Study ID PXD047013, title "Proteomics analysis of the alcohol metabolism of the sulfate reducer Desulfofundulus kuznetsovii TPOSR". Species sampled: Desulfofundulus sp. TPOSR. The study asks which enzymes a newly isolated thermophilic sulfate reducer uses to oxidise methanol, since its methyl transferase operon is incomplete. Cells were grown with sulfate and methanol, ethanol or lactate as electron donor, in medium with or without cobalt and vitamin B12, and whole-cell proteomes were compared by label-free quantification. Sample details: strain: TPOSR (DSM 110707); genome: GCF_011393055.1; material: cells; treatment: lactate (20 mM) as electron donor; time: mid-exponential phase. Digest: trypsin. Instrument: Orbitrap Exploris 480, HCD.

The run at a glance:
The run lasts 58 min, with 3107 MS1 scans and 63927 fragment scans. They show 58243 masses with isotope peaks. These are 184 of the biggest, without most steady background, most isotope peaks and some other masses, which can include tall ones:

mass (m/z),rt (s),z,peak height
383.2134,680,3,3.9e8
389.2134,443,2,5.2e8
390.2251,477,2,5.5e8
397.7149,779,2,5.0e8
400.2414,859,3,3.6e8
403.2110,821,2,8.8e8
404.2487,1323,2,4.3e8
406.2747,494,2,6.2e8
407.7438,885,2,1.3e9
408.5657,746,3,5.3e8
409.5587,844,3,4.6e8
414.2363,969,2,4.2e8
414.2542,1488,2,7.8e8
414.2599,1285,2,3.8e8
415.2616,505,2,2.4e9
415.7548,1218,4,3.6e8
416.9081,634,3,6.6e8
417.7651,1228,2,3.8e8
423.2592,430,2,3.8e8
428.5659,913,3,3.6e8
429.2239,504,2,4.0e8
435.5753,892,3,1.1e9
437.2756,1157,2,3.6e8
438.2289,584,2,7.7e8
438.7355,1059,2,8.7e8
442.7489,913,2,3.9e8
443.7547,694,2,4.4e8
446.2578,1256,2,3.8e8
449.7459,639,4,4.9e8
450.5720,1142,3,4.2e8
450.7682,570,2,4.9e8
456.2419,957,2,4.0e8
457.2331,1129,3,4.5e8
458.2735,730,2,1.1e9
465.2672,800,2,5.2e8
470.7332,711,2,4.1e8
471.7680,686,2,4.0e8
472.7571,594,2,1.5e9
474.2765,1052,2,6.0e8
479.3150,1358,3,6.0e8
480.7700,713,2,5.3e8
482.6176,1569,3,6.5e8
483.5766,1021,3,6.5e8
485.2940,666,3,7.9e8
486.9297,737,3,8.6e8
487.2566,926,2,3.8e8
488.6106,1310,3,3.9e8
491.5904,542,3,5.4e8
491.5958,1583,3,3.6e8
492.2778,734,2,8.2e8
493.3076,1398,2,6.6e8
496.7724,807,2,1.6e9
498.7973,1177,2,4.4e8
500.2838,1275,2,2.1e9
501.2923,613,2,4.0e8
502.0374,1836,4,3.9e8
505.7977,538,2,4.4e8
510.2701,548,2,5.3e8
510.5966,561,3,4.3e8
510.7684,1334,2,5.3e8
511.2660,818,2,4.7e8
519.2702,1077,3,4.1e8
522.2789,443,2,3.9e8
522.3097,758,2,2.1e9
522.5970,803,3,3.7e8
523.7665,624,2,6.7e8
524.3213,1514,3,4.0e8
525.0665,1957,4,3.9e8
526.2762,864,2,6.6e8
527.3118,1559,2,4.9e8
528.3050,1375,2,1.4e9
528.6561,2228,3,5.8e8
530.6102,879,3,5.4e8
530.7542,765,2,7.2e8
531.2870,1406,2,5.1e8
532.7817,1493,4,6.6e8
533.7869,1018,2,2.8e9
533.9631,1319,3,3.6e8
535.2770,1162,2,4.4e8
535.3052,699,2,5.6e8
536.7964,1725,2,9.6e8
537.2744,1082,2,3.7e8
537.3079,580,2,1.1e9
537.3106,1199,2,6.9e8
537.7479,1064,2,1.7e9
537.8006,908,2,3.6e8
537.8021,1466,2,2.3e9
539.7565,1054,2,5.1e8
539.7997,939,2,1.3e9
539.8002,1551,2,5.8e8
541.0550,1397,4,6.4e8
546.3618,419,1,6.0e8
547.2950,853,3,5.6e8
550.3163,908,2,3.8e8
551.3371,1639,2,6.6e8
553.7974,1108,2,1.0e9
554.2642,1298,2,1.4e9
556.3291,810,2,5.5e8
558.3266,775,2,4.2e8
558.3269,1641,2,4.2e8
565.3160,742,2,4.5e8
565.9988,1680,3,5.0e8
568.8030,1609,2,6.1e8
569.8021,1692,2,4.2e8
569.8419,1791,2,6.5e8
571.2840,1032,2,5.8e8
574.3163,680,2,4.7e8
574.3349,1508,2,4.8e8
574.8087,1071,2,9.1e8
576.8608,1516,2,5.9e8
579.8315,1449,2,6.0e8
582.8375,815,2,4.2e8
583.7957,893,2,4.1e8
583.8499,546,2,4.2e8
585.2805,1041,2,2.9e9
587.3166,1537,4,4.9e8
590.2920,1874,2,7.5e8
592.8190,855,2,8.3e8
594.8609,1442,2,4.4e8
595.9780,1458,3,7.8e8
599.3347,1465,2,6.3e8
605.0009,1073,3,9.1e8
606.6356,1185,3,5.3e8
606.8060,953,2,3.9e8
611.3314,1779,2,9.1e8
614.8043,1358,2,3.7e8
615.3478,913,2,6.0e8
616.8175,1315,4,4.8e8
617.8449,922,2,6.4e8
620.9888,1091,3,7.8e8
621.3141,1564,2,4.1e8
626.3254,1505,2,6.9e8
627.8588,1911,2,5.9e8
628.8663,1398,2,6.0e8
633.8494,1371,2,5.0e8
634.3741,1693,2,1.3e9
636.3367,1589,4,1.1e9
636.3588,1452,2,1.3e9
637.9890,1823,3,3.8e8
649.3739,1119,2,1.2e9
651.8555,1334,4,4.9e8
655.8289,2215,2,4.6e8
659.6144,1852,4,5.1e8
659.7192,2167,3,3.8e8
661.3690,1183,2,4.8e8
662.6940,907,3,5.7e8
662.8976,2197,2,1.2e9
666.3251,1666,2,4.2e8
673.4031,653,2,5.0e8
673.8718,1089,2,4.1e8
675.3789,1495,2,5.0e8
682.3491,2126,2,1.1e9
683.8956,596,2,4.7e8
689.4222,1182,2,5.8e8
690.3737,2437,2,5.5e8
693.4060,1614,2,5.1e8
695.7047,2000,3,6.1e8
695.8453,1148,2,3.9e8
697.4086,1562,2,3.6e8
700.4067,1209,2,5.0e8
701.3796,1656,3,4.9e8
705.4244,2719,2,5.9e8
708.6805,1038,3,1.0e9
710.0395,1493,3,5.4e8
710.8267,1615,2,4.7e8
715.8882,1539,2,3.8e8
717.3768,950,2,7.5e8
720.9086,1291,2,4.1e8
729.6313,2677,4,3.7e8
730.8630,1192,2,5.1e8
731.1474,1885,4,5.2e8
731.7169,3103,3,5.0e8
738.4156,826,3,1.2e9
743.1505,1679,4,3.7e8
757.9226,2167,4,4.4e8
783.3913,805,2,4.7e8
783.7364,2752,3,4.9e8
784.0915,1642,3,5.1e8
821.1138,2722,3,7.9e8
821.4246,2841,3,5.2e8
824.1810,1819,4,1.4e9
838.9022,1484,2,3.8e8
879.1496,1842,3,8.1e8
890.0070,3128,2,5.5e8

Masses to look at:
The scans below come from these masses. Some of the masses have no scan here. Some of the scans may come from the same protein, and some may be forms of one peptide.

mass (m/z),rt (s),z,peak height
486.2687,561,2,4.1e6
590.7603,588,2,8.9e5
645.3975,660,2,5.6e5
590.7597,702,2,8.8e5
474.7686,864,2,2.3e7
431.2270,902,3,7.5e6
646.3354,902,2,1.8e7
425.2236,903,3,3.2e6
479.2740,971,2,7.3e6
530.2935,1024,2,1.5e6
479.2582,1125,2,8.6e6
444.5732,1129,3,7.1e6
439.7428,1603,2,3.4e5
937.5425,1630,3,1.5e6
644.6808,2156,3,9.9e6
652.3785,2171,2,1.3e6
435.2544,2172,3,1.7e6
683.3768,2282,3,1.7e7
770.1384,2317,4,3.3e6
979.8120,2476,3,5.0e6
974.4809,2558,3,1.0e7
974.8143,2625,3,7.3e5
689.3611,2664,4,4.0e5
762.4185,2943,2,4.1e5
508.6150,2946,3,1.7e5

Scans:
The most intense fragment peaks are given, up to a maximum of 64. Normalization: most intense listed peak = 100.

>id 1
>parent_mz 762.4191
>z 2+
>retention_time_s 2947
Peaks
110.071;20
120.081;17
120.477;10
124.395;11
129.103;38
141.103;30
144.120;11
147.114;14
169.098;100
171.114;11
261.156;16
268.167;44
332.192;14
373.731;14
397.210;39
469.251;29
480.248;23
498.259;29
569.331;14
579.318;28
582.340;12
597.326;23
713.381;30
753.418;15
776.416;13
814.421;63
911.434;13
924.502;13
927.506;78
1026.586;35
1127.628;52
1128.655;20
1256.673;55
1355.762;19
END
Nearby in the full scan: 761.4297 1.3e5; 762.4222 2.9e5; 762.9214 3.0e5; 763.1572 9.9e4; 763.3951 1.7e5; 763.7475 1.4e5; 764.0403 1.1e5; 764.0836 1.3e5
Ranking:
1. PAVETVLTMLHAGGK, probability 99%
Protein: DNA gyrase subunit B (gyrB, A0A1M6D121, Desulfofundulus thermosubterraneus)
Marked peaks:
H immonium	110.071
y1-H2O+	129.103
a2+	141.103
y1+	147.114
b2+	169.098
AV internal	171.114
y3+	261.156
b3+	268.167
y4+	332.192
b4+	397.210
y5+	469.251
b5-H2O+	480.248
b5+	498.259
a6+	569.331
b6-H2O+	579.318
y6+	582.340
b6+	597.326
y7+	713.381
p-H2O++	753.418
y8+	814.421
b9-H2O+	924.502
y9+	927.506
y10+	1026.586
y11+	1127.628
y12+	1256.673
y13+	1355.762

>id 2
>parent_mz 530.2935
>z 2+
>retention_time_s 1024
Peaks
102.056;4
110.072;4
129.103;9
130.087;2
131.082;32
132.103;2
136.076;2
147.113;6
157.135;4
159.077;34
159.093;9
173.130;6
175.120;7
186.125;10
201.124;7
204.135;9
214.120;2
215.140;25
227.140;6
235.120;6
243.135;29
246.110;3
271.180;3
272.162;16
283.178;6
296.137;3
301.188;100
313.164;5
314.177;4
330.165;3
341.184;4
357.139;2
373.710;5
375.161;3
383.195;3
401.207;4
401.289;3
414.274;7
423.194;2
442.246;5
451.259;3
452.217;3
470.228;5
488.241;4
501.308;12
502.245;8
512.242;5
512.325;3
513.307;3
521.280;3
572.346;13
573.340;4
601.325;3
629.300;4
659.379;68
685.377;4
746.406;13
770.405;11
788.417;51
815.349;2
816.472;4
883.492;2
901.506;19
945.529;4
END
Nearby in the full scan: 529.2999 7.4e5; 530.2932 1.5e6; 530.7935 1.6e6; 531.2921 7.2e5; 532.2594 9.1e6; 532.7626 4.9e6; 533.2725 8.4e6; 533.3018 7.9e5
Ranking:
1. SALESASLPGK, probability 90%
Protein: DNA gyrase subunit B (gyrB, A0A1M6D121, Desulfofundulus thermosubterraneus)
Marked peaks:
E immonium	102.056
y1-H2O+	129.103
y1-NH3+	130.087
a2+	131.082
y1+	147.113
b2+	159.077
SL-CO internal	173.130
y2-H2O+	186.125
SL internal	201.124
y2+	204.135
LE-CO internal	215.140
LE internal	243.135
SAS internal	246.110
b3+	272.162
y3-H2O+	283.178
y3+	301.188
b4-H2O+	383.195
b4+	401.207
y4+	414.274
y9-H2O++	442.246
y9++	451.259
b5-H2O+	470.228
b5+	488.241
y5+	501.308
p-H2O++	521.280
y6+	572.346
y7+	659.379
y8-H2O+	770.405
y8+	788.417
y9-H2O+	883.492
y9+	901.506

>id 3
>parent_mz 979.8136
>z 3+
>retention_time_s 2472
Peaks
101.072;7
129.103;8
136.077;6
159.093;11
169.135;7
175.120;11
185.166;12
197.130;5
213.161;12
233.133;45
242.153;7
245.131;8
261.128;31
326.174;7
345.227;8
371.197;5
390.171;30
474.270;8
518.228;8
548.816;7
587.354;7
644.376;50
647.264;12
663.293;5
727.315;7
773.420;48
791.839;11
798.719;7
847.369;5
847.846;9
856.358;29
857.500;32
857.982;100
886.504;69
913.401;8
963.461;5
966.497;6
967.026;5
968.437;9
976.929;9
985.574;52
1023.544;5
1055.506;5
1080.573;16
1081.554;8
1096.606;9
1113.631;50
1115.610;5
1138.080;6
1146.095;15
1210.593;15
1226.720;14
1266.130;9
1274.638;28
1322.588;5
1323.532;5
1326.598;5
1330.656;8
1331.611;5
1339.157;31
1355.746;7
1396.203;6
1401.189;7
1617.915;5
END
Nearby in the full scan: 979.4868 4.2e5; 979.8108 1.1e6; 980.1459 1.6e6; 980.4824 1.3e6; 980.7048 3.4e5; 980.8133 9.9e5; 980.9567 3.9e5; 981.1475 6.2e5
Ranking:
1. M(+15.99)LEQEMNNRYGAEEIQVLEGLEAVR, probability 99%
Protein: DNA gyrase subunit B (gyrB, A0A1M6D121, Desulfofundulus thermosubterraneus)
Marked peaks:
Q immonium	101.072
Y immonium	136.077
y1+	175.120
VL-CO internal	185.166
b2-CH4SO+	197.130
VL internal	213.161
a2+	233.133
IQ internal	242.153
b2+	261.128
b3-CH4SO+	326.174
y3+	345.227
LEQ internal	371.197
b3+	390.171
y4+	474.270
b4+	518.228
y10-NH3++	548.816
y5+	587.354
y6+	644.376
b5+	647.264
b10++	663.293
b12++	727.315
y7+	773.420
b13++	791.839
b14-H2O++	847.369
b14-NH3++	847.846
b14++	856.358
y8+	886.504
b16++	976.929
y9+	985.574
y18++	1023.544
y19++	1080.573
y10-NH3+	1096.606
y10+	1113.631
y20++	1146.095
y21++	1210.593
y11+	1226.720
y22-NH3++	1266.130
y22++	1274.638
y23-NH3++	1330.656
y23++	1339.157
y12+	1355.746

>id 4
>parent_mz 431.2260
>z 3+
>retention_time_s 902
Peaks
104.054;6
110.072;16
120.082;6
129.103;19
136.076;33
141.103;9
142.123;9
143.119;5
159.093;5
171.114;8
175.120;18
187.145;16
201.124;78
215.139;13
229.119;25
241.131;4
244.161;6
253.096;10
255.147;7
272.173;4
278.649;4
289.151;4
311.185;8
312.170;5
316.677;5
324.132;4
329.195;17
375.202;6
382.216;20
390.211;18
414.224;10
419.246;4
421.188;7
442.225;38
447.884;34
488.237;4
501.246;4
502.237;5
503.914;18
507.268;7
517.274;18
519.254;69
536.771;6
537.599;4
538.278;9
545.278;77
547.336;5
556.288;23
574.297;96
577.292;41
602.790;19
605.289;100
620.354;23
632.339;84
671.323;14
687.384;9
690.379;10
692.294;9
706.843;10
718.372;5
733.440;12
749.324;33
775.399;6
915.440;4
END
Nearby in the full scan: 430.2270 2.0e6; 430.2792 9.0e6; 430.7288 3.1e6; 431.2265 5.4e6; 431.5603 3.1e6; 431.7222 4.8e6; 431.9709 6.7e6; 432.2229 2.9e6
Ranking:
1. RPGMYIGSTGPR, probability 99%
Protein: DNA gyrase subunit B (gyrB, A0A1M6D121, Desulfofundulus thermosubterraneus)
Marked peaks:
M immonium	104.054
Y immonium	136.076
y1+	175.120
y2-NH3+	255.147
y2+	272.173
y6-H2O++	278.649
b3+	311.185
y3-NH3+	312.170
y3+	329.195
b4+	442.225
b10-NH3++	502.237
y5+	517.274
y6-H2O+	556.288
y6+	574.297
a5+	577.292
b5+	605.289
y7+	687.384
a6+	690.379
b6+	718.372
b7+	775.399

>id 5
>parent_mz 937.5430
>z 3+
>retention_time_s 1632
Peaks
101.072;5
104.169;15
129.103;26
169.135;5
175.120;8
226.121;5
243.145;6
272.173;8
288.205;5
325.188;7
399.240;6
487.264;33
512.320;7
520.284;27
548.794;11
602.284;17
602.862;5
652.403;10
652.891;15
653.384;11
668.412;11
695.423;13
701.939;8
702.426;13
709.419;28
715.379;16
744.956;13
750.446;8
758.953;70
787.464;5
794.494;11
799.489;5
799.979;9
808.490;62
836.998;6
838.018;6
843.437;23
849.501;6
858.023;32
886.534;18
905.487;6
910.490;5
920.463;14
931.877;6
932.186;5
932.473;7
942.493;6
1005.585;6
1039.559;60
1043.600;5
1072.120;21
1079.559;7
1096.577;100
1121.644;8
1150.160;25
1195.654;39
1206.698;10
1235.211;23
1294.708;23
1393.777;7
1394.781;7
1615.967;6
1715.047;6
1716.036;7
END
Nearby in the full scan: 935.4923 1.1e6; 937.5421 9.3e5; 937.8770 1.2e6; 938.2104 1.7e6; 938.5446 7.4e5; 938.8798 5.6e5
Ranking: none found

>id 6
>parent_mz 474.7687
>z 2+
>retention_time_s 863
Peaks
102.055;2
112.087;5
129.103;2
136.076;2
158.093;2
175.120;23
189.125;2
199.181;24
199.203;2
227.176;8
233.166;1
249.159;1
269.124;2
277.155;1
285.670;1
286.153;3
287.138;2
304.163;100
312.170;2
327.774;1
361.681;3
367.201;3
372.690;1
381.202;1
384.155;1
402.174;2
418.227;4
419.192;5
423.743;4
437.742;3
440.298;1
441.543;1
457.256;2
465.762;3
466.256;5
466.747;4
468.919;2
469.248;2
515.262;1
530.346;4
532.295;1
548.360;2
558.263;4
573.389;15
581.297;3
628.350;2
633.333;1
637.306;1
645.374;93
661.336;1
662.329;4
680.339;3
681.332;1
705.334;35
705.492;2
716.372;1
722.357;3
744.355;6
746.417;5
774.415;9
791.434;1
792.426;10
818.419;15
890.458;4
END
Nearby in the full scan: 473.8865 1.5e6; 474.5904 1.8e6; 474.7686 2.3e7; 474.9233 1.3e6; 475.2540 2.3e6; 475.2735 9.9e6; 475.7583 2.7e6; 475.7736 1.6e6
Ranking:
1. IIFRDER, probability 95%
Protein: DNA gyrase subunit B (gyrB, A0A1M6D121, Desulfofundulus thermosubterraneus)
Marked peaks:
E immonium	102.055
R-NH3 immonium	112.087
y1-NH3+	158.093
y1+	175.120
a2+	199.181
b2+	227.176
y2-H2O+	286.153
y2-NH3+	287.138
y2+	304.163
y5++	361.681
y6++	418.227
y3+	419.192
p-H2O++	465.762
p-NH3++	466.256
b4+	530.346
y4-NH3+	558.263
b5-NH3+	628.350
b5+	645.374
y5-NH3+	705.334
y5+	722.357
b6+	774.415
y6-NH3+	818.419

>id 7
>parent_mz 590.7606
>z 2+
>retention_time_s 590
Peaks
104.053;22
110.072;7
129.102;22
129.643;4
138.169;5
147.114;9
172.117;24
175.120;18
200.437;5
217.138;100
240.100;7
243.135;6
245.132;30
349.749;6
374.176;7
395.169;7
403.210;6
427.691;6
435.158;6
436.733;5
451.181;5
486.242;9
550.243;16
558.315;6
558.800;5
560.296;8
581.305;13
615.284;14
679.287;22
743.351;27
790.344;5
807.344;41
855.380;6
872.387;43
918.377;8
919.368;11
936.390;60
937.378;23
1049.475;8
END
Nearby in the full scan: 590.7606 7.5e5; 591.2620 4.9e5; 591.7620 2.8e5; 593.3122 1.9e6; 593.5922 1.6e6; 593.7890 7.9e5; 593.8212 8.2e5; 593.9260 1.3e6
Ranking:
1. MLEQEM(+15.99)NNR, probability 99%
Protein: DNA gyrase subunit B (gyrB, A0A1M6D121, Desulfofundulus thermosubterraneus)
Marked peaks:
M immonium	104.053
y1+	175.120
a2+	217.138
LE internal	243.135
b2+	245.132
b3+	374.176
y6-H2O++	395.169
y3+	403.210
y4-CH4SO+	486.242
y4+	550.243
y5-CH4SO+	615.284
y5+	679.287
y6-CH4SO+	743.351
y6+	807.344
y7-CH4SO+	872.387
y7-H2O+	918.377
y7-NH3+	919.368
y7+	936.390
y8+	1049.475

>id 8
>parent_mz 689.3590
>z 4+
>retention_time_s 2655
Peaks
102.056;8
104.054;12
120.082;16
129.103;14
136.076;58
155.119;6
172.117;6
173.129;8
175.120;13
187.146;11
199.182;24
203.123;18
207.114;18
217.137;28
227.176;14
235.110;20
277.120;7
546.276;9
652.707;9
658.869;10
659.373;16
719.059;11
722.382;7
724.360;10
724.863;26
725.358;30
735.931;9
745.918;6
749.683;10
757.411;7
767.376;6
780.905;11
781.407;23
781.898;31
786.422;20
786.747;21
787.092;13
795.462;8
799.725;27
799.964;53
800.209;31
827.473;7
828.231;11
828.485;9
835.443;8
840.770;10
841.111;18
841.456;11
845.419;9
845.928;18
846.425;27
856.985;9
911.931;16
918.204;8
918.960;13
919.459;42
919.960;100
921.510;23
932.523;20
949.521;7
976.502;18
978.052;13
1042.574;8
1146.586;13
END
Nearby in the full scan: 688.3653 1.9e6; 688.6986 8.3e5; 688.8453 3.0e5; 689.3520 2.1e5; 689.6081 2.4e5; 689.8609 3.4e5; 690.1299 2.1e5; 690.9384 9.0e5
Ranking:
1. YAYSDAELEEILKEIGRDGVSIQR, probability 90%
Protein: DNA gyrase subunit B (gyrB, A0A1M6D121, Desulfofundulus thermosubterraneus)
Marked peaks:
E immonium	102.056
Y immonium	136.076
y1+	175.120
a2+	207.114
b2+	235.110
y6+	659.373
y19+++	719.059
y13++	735.931
y20+++	757.411
y21+++	786.422
y22+++	840.770
y22+++ M+1	841.111
y15++	856.985
y16++	921.510
y17++	978.052
y18++	1042.574

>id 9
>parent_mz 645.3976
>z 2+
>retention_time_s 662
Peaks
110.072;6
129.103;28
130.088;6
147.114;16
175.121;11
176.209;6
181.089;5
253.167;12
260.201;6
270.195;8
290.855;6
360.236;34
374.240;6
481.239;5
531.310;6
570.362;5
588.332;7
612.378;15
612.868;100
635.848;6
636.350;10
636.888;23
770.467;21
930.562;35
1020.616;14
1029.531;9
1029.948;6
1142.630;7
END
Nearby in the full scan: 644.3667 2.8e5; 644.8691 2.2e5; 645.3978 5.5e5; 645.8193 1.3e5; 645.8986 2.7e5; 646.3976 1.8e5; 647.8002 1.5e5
Ranking:
1. IRHLPVVDKGR, probability 80%
Protein: Acetoin utilization protein AcuB (SAMN02745219_02864, A0A1M6KF41, Desulfofundulus thermosubterraneus), if the peptide is right
Marked peaks:
H immonium	110.072
y1+	175.121
b2-NH3+	253.167
b2+	270.195
y3+	360.236
p-NH3++	636.888
y7+	770.467
b8+	930.562
y9+	1020.616

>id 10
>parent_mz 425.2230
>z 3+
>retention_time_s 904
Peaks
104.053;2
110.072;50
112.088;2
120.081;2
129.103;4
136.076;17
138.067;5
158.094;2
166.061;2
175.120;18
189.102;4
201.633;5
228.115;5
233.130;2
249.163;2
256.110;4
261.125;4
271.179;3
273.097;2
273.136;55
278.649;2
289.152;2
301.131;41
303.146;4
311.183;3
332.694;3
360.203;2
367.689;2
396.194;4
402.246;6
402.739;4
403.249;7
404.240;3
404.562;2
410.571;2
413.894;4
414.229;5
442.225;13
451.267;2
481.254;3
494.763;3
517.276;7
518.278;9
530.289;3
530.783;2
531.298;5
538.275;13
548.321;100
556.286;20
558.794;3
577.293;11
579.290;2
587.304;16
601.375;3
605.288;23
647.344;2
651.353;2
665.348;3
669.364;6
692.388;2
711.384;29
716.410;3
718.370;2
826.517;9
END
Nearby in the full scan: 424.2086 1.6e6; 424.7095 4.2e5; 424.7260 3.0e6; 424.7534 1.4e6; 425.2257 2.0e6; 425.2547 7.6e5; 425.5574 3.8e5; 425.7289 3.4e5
Ranking:
1. RPGMYIGST(-18.01)GPR, probability 20%
2. RPGMYIGS(-18.01)TGPR, probability 15%
Same sequence; the site is what is uncertain.
Protein: DNA gyrase subunit B (gyrB, A0A1M6D121, Desulfofundulus thermosubterraneus), if the peptide is right
Marked peaks, assuming the first:
M immonium	104.053
R-NH3 immonium	112.088
Y immonium	136.076
y1-NH3+	158.094
y1+	175.120
y6++	278.649
b5++	303.146
b3+	311.183
a4+	414.229
b4+	442.225
y5-H2O+	481.254
y6-H2O+	538.275
y6+	556.286
a5+	577.293
b5+	605.288
y7-H2O+	651.353
y7+	669.364
b6+	718.370

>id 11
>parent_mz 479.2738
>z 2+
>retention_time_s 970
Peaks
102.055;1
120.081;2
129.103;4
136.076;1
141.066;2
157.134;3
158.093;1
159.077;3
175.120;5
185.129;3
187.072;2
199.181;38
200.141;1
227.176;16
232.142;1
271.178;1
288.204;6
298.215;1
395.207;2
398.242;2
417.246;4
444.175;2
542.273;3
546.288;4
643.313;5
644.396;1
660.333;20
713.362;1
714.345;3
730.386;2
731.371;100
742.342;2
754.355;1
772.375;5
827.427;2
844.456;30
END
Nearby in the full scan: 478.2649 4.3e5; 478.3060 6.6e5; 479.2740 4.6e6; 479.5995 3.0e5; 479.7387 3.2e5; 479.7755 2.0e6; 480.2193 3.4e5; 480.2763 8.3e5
Ranking:
1. ILANEEIR, probability 99%
Protein: DNA gyrase subunit B (gyrB, A0A1M6D121, Desulfofundulus thermosubterraneus)
Marked peaks:
E immonium	102.055
LA-CO internal	157.134
y1-NH3+	158.093
y1+	175.120
LA internal	185.129
a2+	199.181
b2+	227.176
y2-NH3+	271.178
y2+	288.204
b3+	298.215
y3+	417.246
ANEE internal	444.175
y4+	546.288
y5-NH3+	643.313
y5+	660.333
y6-H2O+	713.362
y6-NH3+	714.345
y6+	731.371
y7-NH3+	827.427
y7+	844.456

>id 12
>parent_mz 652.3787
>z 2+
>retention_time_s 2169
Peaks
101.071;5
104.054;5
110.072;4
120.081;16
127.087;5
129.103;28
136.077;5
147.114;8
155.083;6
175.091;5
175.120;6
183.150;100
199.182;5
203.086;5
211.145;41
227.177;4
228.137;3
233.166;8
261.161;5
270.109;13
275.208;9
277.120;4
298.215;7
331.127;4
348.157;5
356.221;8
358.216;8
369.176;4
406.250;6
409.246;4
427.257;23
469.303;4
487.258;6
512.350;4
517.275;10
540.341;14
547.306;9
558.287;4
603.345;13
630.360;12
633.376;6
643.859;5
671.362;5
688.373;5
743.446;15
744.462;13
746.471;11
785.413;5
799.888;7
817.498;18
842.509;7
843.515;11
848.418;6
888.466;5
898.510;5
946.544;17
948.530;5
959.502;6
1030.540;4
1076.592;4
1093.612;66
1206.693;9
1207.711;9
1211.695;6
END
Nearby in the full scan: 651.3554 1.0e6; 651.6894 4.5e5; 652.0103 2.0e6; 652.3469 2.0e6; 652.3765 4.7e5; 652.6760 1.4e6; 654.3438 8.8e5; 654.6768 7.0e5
Ranking:
1. PIFEALNIMKK, probability 99%
Protein: Acetoin utilization protein AcuB (SAMN02745219_02864, A0A1M6KF41, Desulfofundulus thermosubterraneus)
Marked peaks:
M immonium	104.054
F immonium	120.081
y1-H2O+	129.103
y1+	147.114
a2+	183.150
b2+	211.145
LN internal	228.137
IF-CO internal	233.166
IF internal	261.161
y2+	275.208
FE internal	277.120
FEA internal	348.157
b3+	358.216
y3+	406.250
y7++	409.246
b4+	487.258
y9++	547.306
b5+	558.287
y5+	633.376
p-NH3++	643.859
y6+	746.471
b7+	785.413
y7+	817.498
b8+	898.510
y8+	946.544
y9-NH3+	1076.592
y9+	1093.612
y10+	1206.693

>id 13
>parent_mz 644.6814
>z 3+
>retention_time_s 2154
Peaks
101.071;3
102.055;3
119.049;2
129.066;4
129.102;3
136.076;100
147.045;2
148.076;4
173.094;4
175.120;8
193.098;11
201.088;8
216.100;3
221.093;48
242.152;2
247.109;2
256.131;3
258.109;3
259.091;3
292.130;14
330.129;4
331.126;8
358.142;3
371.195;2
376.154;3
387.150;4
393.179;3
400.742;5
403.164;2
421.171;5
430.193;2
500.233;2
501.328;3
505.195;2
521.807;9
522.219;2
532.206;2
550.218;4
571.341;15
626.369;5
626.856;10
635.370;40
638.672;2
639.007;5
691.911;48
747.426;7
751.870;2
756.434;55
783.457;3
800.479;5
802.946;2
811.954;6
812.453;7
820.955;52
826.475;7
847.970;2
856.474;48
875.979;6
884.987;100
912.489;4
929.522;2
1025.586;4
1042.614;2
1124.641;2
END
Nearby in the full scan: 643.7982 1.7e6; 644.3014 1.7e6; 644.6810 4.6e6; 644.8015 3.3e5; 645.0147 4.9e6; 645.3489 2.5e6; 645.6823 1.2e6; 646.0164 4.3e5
Ranking:
1. YGAEEIQVLEGLEAVRR, probability 99%
Protein: DNA gyrase subunit B (gyrB, A0A1M6D121, Desulfofundulus thermosubterraneus)
Marked peaks:
Q immonium	101.071
E immonium	102.055
GA internal	129.066
Y immonium	136.076
AE-CO internal	173.094
y1+	175.120
a2+	193.098
AE internal	201.088
b2+	221.093
IQ internal	242.152
GAE internal	258.109
b3+	292.130
AEE internal	330.129
EIQ internal	371.195
GAEE internal	387.150
a4+	393.179
y7++	400.742
b4-H2O+	403.164
b4+	421.171
y4+	501.328
y9++	521.807
a5+	522.219
b5-H2O+	532.206
b5+	550.218
y10++	571.341
y11-H2O++	626.369
y11-NH3++	626.856
y11++	635.370
p-H2O+++	638.672
p-NH3+++	639.007
y12++	691.911
y13-H2O++	747.426
y13++	756.434
y7-NH3+	783.457
y7+	800.479
y14-H2O++	811.954
y14-H2O++ M+1	812.453
y14++	820.955
y15++	856.474
y16-H2O++	875.979
y16++	884.987
y8-NH3+	912.489
y8+	929.522
y9-NH3+	1025.586
y9+	1042.614
y10-NH3+	1124.641

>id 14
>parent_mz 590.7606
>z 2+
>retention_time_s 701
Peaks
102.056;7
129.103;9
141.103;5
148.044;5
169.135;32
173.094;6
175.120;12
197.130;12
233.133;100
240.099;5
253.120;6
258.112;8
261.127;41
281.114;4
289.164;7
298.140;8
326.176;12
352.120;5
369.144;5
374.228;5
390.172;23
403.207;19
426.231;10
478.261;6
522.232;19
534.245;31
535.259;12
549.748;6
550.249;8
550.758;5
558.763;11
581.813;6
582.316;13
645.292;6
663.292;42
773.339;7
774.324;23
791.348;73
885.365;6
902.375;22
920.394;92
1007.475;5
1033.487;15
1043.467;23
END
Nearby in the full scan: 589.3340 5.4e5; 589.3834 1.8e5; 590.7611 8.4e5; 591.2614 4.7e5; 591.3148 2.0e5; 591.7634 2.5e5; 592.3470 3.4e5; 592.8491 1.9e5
Compared with scan 3, the neutral mass is about 1756.91 Da lighter. Shared peaks include scan 3's b2+, b3+ and y1+.
Ranking:
1. M(+15.99)LEQEMNNR, probability 99%
Protein: DNA gyrase subunit B (gyrB, A0A1M6D121, Desulfofundulus thermosubterraneus)
Marked peaks:
E immonium	102.056
y1+	175.120
b2-CH4SO+	197.130
a2+	233.133
EQ-H2O internal	240.099
EQ internal	258.112
b2+	261.127
y2+	289.164
b3-CH4SO+	326.176
b3+	390.172
y3+	403.207
y4+	534.245
p-CH4SO++	558.763
y5+	663.292
y6-H2O+	773.339
y6-NH3+	774.324
y6+	791.348
y7-H2O+	902.375
y7+	920.394
y8+	1033.487

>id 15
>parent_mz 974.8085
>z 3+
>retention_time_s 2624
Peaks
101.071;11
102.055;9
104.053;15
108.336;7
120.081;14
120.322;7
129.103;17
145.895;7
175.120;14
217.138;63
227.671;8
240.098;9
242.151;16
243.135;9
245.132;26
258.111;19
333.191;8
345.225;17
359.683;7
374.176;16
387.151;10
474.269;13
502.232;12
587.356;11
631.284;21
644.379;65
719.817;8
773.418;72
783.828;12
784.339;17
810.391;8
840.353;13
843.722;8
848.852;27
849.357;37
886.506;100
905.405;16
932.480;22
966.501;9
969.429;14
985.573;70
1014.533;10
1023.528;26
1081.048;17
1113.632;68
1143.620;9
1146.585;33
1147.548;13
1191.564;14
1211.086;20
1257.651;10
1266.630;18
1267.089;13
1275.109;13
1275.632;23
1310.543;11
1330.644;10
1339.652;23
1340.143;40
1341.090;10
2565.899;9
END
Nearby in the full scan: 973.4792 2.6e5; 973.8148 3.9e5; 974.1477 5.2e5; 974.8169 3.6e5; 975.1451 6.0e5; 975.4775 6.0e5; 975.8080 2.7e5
Compared with scan 3, this peptide measures about 15.02 Da lighter. Shared peaks include scan 3's y4+, y5+, y6+, y7+, y8+, y9+, y10+ and y18++. Shifted by that mass, divided by the ion's charge: scan 3's b12++ to 719.817, b13++ to 784.339, b14++ to 848.852, b16++ to 969.429.
Ranking:
1. MLEQEMN(+0.98)NRYGAEEIQVLEGLEAVR, probability 75%
2. MLEQEMNN(+0.98)RYGAEEIQVLEGLEAVR, probability 20%
Same sequence; the site is what is uncertain.
Protein: DNA gyrase subunit B (gyrB, A0A1M6D121, Desulfofundulus thermosubterraneus)
Marked peaks, assuming the first:
Q immonium	101.071
E immonium	102.055
M immonium	104.053
y1+	175.120
a2+	217.138
EQ-H2O internal	240.098
IQ internal	242.151
LE internal	243.135
b2+	245.132
EQ internal	258.111
y3+	345.225
b3+	374.176
EQE internal	387.151
y4+	474.269
b4+	502.232
y5+	587.356
b5+	631.284
y6+	644.379
b12++	719.817
y7+	773.418
b13++	784.339
b14-NH3++	840.353
b14++	848.852
b14++ M+1	849.357
y8+	886.506
b15++	905.405
y17++	966.501
b16++	969.429
y9+	985.573
y18-H2O++	1014.533
y18++	1023.528
y19++	1081.048
y10+	1113.632
y20++	1146.585
y21++	1211.086
y22-NH3++	1266.630
y22++	1275.109
b10+	1310.543
y23-H2O++	1330.644
y23++	1339.652
y23++ M+1	1340.143

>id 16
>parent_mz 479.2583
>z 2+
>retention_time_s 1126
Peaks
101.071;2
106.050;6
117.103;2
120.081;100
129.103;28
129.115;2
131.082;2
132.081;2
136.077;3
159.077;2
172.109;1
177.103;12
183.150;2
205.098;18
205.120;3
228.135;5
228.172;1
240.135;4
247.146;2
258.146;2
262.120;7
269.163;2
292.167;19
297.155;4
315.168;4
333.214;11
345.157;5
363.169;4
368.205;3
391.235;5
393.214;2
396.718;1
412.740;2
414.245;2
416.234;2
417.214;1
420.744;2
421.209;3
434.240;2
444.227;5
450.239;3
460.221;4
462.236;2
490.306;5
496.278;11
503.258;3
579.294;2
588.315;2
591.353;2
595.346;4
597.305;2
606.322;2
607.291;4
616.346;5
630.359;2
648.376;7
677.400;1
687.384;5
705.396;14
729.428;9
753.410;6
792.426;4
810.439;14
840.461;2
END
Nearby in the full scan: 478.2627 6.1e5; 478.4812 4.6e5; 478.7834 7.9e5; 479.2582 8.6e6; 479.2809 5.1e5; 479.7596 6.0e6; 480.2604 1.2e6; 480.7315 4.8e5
Ranking:
1. FGGTVYKVS, probability 99%
Protein: DNA gyrase subunit B (gyrB, A0A1M6D121, Desulfofundulus thermosubterraneus)
Marked peaks:
y1+	106.050
F immonium	120.081
GT-CO internal	131.082
Y immonium	136.077
GT internal	159.077
a2+	177.103
b2+	205.098
y2+	205.120
KV internal	228.172
GTV-H2O internal	240.135
GTV internal	258.146
b3+	262.120
YK internal	292.167
GGTV internal	315.168
y3+	333.214
b4-H2O+	345.157
b4+	363.169
y7-H2O++	368.205
VYK internal	391.235
y8-H2O++	396.718
GTVY internal	421.209
a5+	434.240
b5-H2O+	444.227
b5+	462.236
VYKV internal	490.306
y4+	496.278
y5+	595.346
b6-H2O+	607.291
y7+	753.410
y8-H2O+	792.426
y8+	810.439

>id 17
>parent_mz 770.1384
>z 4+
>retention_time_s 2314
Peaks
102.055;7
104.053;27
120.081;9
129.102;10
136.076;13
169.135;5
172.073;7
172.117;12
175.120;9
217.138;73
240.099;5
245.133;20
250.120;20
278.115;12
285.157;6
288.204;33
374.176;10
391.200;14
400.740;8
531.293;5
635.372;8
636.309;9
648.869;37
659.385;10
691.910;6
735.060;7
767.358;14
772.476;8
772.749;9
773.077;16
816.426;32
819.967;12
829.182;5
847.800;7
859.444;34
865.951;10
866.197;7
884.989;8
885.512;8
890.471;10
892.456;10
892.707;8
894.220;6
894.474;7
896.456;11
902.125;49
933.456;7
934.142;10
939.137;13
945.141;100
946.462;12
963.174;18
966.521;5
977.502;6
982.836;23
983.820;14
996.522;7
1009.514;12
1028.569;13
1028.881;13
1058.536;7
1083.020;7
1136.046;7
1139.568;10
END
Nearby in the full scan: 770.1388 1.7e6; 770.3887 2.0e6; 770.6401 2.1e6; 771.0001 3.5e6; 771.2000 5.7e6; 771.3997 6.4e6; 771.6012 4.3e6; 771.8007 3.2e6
Compared with scan 13, the neutral mass is about 1145.50 Da heavier. The peaks in common include scan 13's y1+, y7++, y11++, y12++ and y16++.
Ranking:
1. MLEQEMNNRYGAEEIQVLEGLEAVRR, probability 90%
Protein: DNA gyrase subunit B (gyrB, A0A1M6D121, Desulfofundulus thermosubterraneus)
Marked peaks:
E immonium	102.055
M immonium	104.053
Y immonium	136.076
y1+	175.120
a2+	217.138
b2+	245.133
b3+	374.176
y7++	400.740
y11++	635.372
y12++	691.910
y20+++	772.749
y20+++ M+1	773.077
y21+++	816.426
y22+++	859.444
y16++	884.989
y23+++	902.125
y24+++	945.141
y17++	966.521
y25+++	982.836

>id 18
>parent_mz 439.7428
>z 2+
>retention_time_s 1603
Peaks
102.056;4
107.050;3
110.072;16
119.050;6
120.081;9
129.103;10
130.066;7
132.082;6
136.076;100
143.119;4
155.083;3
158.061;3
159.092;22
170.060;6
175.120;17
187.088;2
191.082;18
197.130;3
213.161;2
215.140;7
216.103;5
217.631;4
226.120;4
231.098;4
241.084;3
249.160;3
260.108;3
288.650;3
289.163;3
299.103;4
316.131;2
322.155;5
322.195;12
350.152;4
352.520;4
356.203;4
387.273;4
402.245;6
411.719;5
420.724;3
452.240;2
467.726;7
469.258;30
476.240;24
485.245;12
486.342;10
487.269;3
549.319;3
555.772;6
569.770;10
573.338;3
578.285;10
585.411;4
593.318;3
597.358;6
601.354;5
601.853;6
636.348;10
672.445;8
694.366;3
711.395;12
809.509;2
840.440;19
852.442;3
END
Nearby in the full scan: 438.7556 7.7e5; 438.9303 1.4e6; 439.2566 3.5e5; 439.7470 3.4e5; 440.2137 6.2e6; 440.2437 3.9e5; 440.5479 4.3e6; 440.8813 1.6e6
Ranking:
1. ELSFLNR, probability 90%
Protein: DNA gyrase subunit B (gyrB, A0A1M6D121, Desulfofundulus thermosubterraneus)
Marked peaks:
a1+	102.056
F immonium	120.081
y1+	175.120
a2+	215.140
y2+	289.163
y3+	402.245
y4+	549.319
y5+	636.348

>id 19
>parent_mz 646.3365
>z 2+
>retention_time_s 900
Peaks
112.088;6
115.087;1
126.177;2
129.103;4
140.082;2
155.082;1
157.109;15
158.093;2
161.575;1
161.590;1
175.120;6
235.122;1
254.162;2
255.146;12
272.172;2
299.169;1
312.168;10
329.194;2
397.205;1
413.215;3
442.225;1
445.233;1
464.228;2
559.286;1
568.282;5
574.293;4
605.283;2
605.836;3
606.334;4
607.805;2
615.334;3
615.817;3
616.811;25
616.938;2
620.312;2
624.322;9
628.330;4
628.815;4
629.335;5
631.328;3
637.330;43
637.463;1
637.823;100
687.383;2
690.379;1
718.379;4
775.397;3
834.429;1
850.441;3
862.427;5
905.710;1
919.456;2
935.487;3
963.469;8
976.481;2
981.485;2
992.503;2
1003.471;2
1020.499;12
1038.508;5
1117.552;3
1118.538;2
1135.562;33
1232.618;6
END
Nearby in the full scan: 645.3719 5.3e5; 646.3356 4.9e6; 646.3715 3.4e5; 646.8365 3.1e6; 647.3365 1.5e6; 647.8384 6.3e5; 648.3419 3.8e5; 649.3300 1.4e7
The same neutral mass as scan 4, in a different charge state and at about the same time. Shared peaks include that scan's b5+, b6+, b7+, y1+, y2+, y3+, y6+ and y7+.
Ranking:
1. RPGMYIGSTGPR, probability 99%
Protein: DNA gyrase subunit B (gyrB, A0A1M6D121, Desulfofundulus thermosubterraneus)
Marked peaks:
R-NH3 immonium	112.088
PG internal	155.082
y1-H2O+	157.109
y1-NH3+	158.093
y1+	175.120
b2+	254.162
y2-NH3+	255.146
y2+	272.172
y3-NH3+	312.168
y3+	329.194
y4-NH3+	413.215
b4+	442.225
b11++	559.286
y11++	568.282
y6+	574.293
b5+	605.283
p-H2O++	637.330
p-NH3++	637.823
y7+	687.383
a6+	690.379
b6+	718.379
b7+	775.397
a8+	834.429
y8+	850.441
b8+	862.427
a9+	935.487
b9+	963.469
y9+	981.485
a10+	992.503
b10-NH3+	1003.471
b10+	1020.499
y10+	1038.508
b11+	1117.552
y11-NH3+	1118.538
y11+	1135.562

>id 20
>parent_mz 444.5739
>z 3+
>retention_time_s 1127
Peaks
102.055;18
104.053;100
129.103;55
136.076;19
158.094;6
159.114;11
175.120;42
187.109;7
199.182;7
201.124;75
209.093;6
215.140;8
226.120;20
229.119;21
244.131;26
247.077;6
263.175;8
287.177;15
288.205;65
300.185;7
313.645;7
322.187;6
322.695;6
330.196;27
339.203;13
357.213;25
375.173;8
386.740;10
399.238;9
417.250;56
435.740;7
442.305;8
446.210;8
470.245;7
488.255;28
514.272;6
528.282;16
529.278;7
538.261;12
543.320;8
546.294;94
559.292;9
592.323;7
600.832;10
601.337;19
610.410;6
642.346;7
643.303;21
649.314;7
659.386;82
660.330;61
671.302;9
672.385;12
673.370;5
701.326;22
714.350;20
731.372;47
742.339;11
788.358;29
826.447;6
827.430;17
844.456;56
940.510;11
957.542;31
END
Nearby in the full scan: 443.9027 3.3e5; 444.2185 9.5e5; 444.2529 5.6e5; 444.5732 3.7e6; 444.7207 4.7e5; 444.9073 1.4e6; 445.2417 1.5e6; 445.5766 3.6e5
Compared with scan 11, this peptide measures about 374.17 Da heavier. Shared peaks include scan 11's y1+, y2+, y3+, y4+, y5+, y6+ and y7+. Moved by the same mass: scan 11's b2+ to 601.337 (b5+ here), b3+ to 672.385 (b6+ here).
Ranking:
1. MDKILANEEIR, probability 99%
Protein: DNA gyrase subunit B (gyrB, A0A1M6D121, Desulfofundulus thermosubterraneus)
Marked peaks:
E immonium	102.055
M immonium	104.053
y1-NH3+	158.094
y1+	175.120
DK internal	244.131
b2+	247.077
y2+	288.205
DKI internal	357.213
b3+	375.173
y3-H2O+	399.238
y3+	417.250
b4-H2O+	470.245
b4+	488.255
y4-H2O+	528.282
y9++	543.320
y4+	546.294
y10-NH3++	592.323
y10++	600.832
b5+	601.337
y5-NH3+	643.303
y5+	660.330
b6+	672.385
y6-NH3+	714.350
y6+	731.372
y7-H2O+	826.447
y7-NH3+	827.430
y7+	844.456
y8-NH3+	940.510
y8+	957.542

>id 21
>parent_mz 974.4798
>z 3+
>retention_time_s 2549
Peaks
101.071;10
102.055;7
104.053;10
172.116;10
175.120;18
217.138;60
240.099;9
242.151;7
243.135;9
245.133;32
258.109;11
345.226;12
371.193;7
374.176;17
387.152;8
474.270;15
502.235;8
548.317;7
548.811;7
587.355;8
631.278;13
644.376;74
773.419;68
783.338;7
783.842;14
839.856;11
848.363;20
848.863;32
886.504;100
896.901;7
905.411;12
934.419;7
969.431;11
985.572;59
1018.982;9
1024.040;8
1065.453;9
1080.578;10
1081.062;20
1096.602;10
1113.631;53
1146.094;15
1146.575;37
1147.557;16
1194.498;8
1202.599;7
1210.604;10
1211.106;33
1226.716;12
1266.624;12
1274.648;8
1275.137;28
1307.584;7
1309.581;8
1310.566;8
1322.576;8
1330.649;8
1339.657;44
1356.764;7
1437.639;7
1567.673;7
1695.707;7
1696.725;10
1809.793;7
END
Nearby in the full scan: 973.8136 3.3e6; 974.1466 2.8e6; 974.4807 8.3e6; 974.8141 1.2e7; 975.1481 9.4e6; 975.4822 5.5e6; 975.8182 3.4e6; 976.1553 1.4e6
Relative to scan 3, the neutral mass is about 16.00 Da lighter. Recurring here: that scan's y5+, y6+, y7+, y8+, y9+, y10+, y11+ and y21++. Shifted by that mass, divided by the ion's charge: that scan's b2+ to 245.133, b3+ to 374.176, b4+ to 502.235, b5+ to 631.278, b13++ to 783.842.
Ranking:
1. MLEQEMNNRYGAEEIQVLEGLEAVR, probability 99%
Protein: DNA gyrase subunit B (gyrB, A0A1M6D121, Desulfofundulus thermosubterraneus)
Marked peaks:
Q immonium	101.071
E immonium	102.055
M immonium	104.053
y1+	175.120
a2+	217.138
EQ-H2O internal	240.099
IQ internal	242.151
LE internal	243.135
b2+	245.133
EQ internal	258.109
y3+	345.226
LEQ internal	371.193
b3+	374.176
EQE internal	387.152
y4+	474.270
b4+	502.235
y10-H2O++	548.317
y10-NH3++	548.811
y5+	587.355
b5+	631.278
y6+	644.376
y7+	773.419
b13++	783.842
b14-NH3++	839.856
b14++	848.363
b14++ M+1	848.863
y8+	886.504
y9+	985.572
y10-NH3+	1096.602
y10+	1113.631
y21++	1210.604
y11+	1226.716
b10+	1309.581
y23-NH3++	1330.649
b12+	1437.639
b14+	1695.707

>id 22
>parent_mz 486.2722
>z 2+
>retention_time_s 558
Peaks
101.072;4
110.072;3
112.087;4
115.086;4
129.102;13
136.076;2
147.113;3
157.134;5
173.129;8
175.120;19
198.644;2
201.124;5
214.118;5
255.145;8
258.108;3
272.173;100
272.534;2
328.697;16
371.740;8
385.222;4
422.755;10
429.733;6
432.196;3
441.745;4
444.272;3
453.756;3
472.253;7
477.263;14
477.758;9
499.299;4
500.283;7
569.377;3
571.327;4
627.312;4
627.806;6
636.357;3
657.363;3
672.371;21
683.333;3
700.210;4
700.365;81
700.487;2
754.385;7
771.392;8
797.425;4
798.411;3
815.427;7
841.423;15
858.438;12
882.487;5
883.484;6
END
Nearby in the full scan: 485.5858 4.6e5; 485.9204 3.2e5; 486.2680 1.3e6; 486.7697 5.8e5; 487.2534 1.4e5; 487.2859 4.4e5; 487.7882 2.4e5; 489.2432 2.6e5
Ranking:
1. LSDRVEPR, probability 90%
Protein: MFS transporter (GFC01_01095, A0A6N7IMK9, Desulfofundulus thermobenzoicus)
Marked peaks:
R-NH3 immonium	112.087
a2+	173.129
y1+	175.120
b2+	201.124
y2-NH3+	255.145
y2+	272.173
y5++	328.697
RVE internal	385.222
b4+	472.253
p-H2O++	477.263
p-NH3++	477.758
y4+	500.283
b5+	571.327
a6+	672.371
b6-NH3+	683.333
b6+	700.365
y6-NH3+	754.385
b7+	797.425
y7-NH3+	841.423
y7+	858.438

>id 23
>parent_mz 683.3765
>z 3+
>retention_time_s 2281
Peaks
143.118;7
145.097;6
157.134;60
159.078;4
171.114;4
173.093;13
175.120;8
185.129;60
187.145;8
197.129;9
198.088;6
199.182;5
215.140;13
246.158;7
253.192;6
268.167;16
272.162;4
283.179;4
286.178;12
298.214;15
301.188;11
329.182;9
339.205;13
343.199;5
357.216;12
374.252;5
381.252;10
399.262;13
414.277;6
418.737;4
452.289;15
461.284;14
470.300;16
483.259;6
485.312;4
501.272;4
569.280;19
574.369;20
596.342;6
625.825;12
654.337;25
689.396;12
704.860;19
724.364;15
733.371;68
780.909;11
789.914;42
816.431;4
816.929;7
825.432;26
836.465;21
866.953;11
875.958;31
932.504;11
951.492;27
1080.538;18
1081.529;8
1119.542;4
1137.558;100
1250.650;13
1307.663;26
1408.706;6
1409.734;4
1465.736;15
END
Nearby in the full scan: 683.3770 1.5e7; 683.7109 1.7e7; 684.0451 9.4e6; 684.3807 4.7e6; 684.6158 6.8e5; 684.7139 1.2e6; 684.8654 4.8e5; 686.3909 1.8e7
Ranking:
1. ALITALGTGIGEDFDISKAR, probability 50%
2. ALITALGTGIGEDFDLSKAR, probability 50%
These differ only by I and L, which have the same mass.
Protein: DNA gyrase subunit B (gyrB, A0A1M6D121, Desulfofundulus thermosubterraneus)
Marked peaks, assuming the first:
LG-CO internal	143.118
TA-CO internal	145.097
a2+	157.134
GT internal	159.078
LG internal	171.114
TA internal	173.093
y1+	175.120
b2+	185.129
IT-CO internal	187.145
IT-H2O internal	197.129
IT internal	215.140
y2+	246.158
ITA-H2O internal	268.167
LGT internal	272.162
ITA internal	286.178
b3+	298.214
LGTG internal	329.182
TALG internal	343.199
y3+	374.252
b4-H2O+	381.252
b4+	399.262
y7++	418.737
b5-H2O+	452.289
y4+	461.284
b5+	470.300
y10++	569.280
y5+	574.369
y11++	625.825
y12++	654.337
y6+	689.396
y13++	704.860
y14-H2O++	724.364
y14++	733.371
y15-H2O++	780.909
y15++	789.914
y16-H2O++	816.431
y16-H2O++ M+1	816.929
y16++	825.432
y7+	836.465
y17-H2O++	866.953
y17++	875.958
y18++	932.504
y8+	951.492
y9+	1080.538
y10-H2O+	1119.542
y10+	1137.558
y11+	1250.650
y12+	1307.663
y13+	1408.706
y14+	1465.736

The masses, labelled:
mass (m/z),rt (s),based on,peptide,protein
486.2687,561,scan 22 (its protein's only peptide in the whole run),LSDRVEPR,MFS transporter (A0A6N7IMK9) (rests on one peptide)
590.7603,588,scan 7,MLEQEM(+15.99)NNR,gyrB
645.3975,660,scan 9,IRHLPVVDKGR (uncertain),"Acetoin utilization protein AcuB (A0A1M6KF41), if the peptide is right"
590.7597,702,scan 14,M(+15.99)LEQEMNNR,gyrB
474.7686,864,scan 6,IIFRDER,gyrB
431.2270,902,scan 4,RPGMYIGSTGPR,gyrB
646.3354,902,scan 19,RPGMYIGSTGPR,gyrB
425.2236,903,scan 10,RPGMYIGST(-18.01)GPR (only a guess),"gyrB, if the peptide is right"
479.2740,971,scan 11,ILANEEIR,gyrB
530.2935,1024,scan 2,SALESASLPGK,gyrB
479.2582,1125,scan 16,FGGTVYKVS,gyrB
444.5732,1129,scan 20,MDKILANEEIR,gyrB
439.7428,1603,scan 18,ELSFLNR,gyrB
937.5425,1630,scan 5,unknown,-
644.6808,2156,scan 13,YGAEEIQVLEGLEAVRR,gyrB
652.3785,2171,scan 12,PIFEALNIMKK,Acetoin utilization protein AcuB (A0A1M6KF41)
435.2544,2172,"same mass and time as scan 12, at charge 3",PIFEALNIMKK,Acetoin utilization protein AcuB (A0A1M6KF41)
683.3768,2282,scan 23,ALITALGTGIGEDFDISKAR (I or L uncertain),gyrB
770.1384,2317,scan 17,MLEQEMNNRYGAEEIQVLEGLEAVRR,gyrB
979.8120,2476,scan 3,M(+15.99)LEQEMNNRYGAEEIQVLEGLEAVR,gyrB
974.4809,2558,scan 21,MLEQEMNNRYGAEEIQVLEGLEAVR,gyrB
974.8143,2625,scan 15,MLEQEMN(+0.98)NRYGAEEIQVLEGLEAVR (site uncertain),gyrB
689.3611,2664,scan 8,YAYSDAELEEILKEIGRDGVSIQR,gyrB
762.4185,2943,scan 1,PAVETVLTMLHAGGK,gyrB
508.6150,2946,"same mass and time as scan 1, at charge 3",PAVETVLTMLHAGGK,gyrB

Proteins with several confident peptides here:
- Scans 1, 2, 3, 4, 6, 7, 8, 11, 13, 14, 15, 16, 17, 18, 19, 20, 21 and 23: 14 peptides of DNA gyrase subunit B (gyrB, A0A1M6D121, Desulfofundulus thermosubterraneus). These scans cover residues 1-38, 93-116, 196-202, 206-212, 399-409, 461-491 and 547-570 of its 636 residues. Scan 10 may belong here too.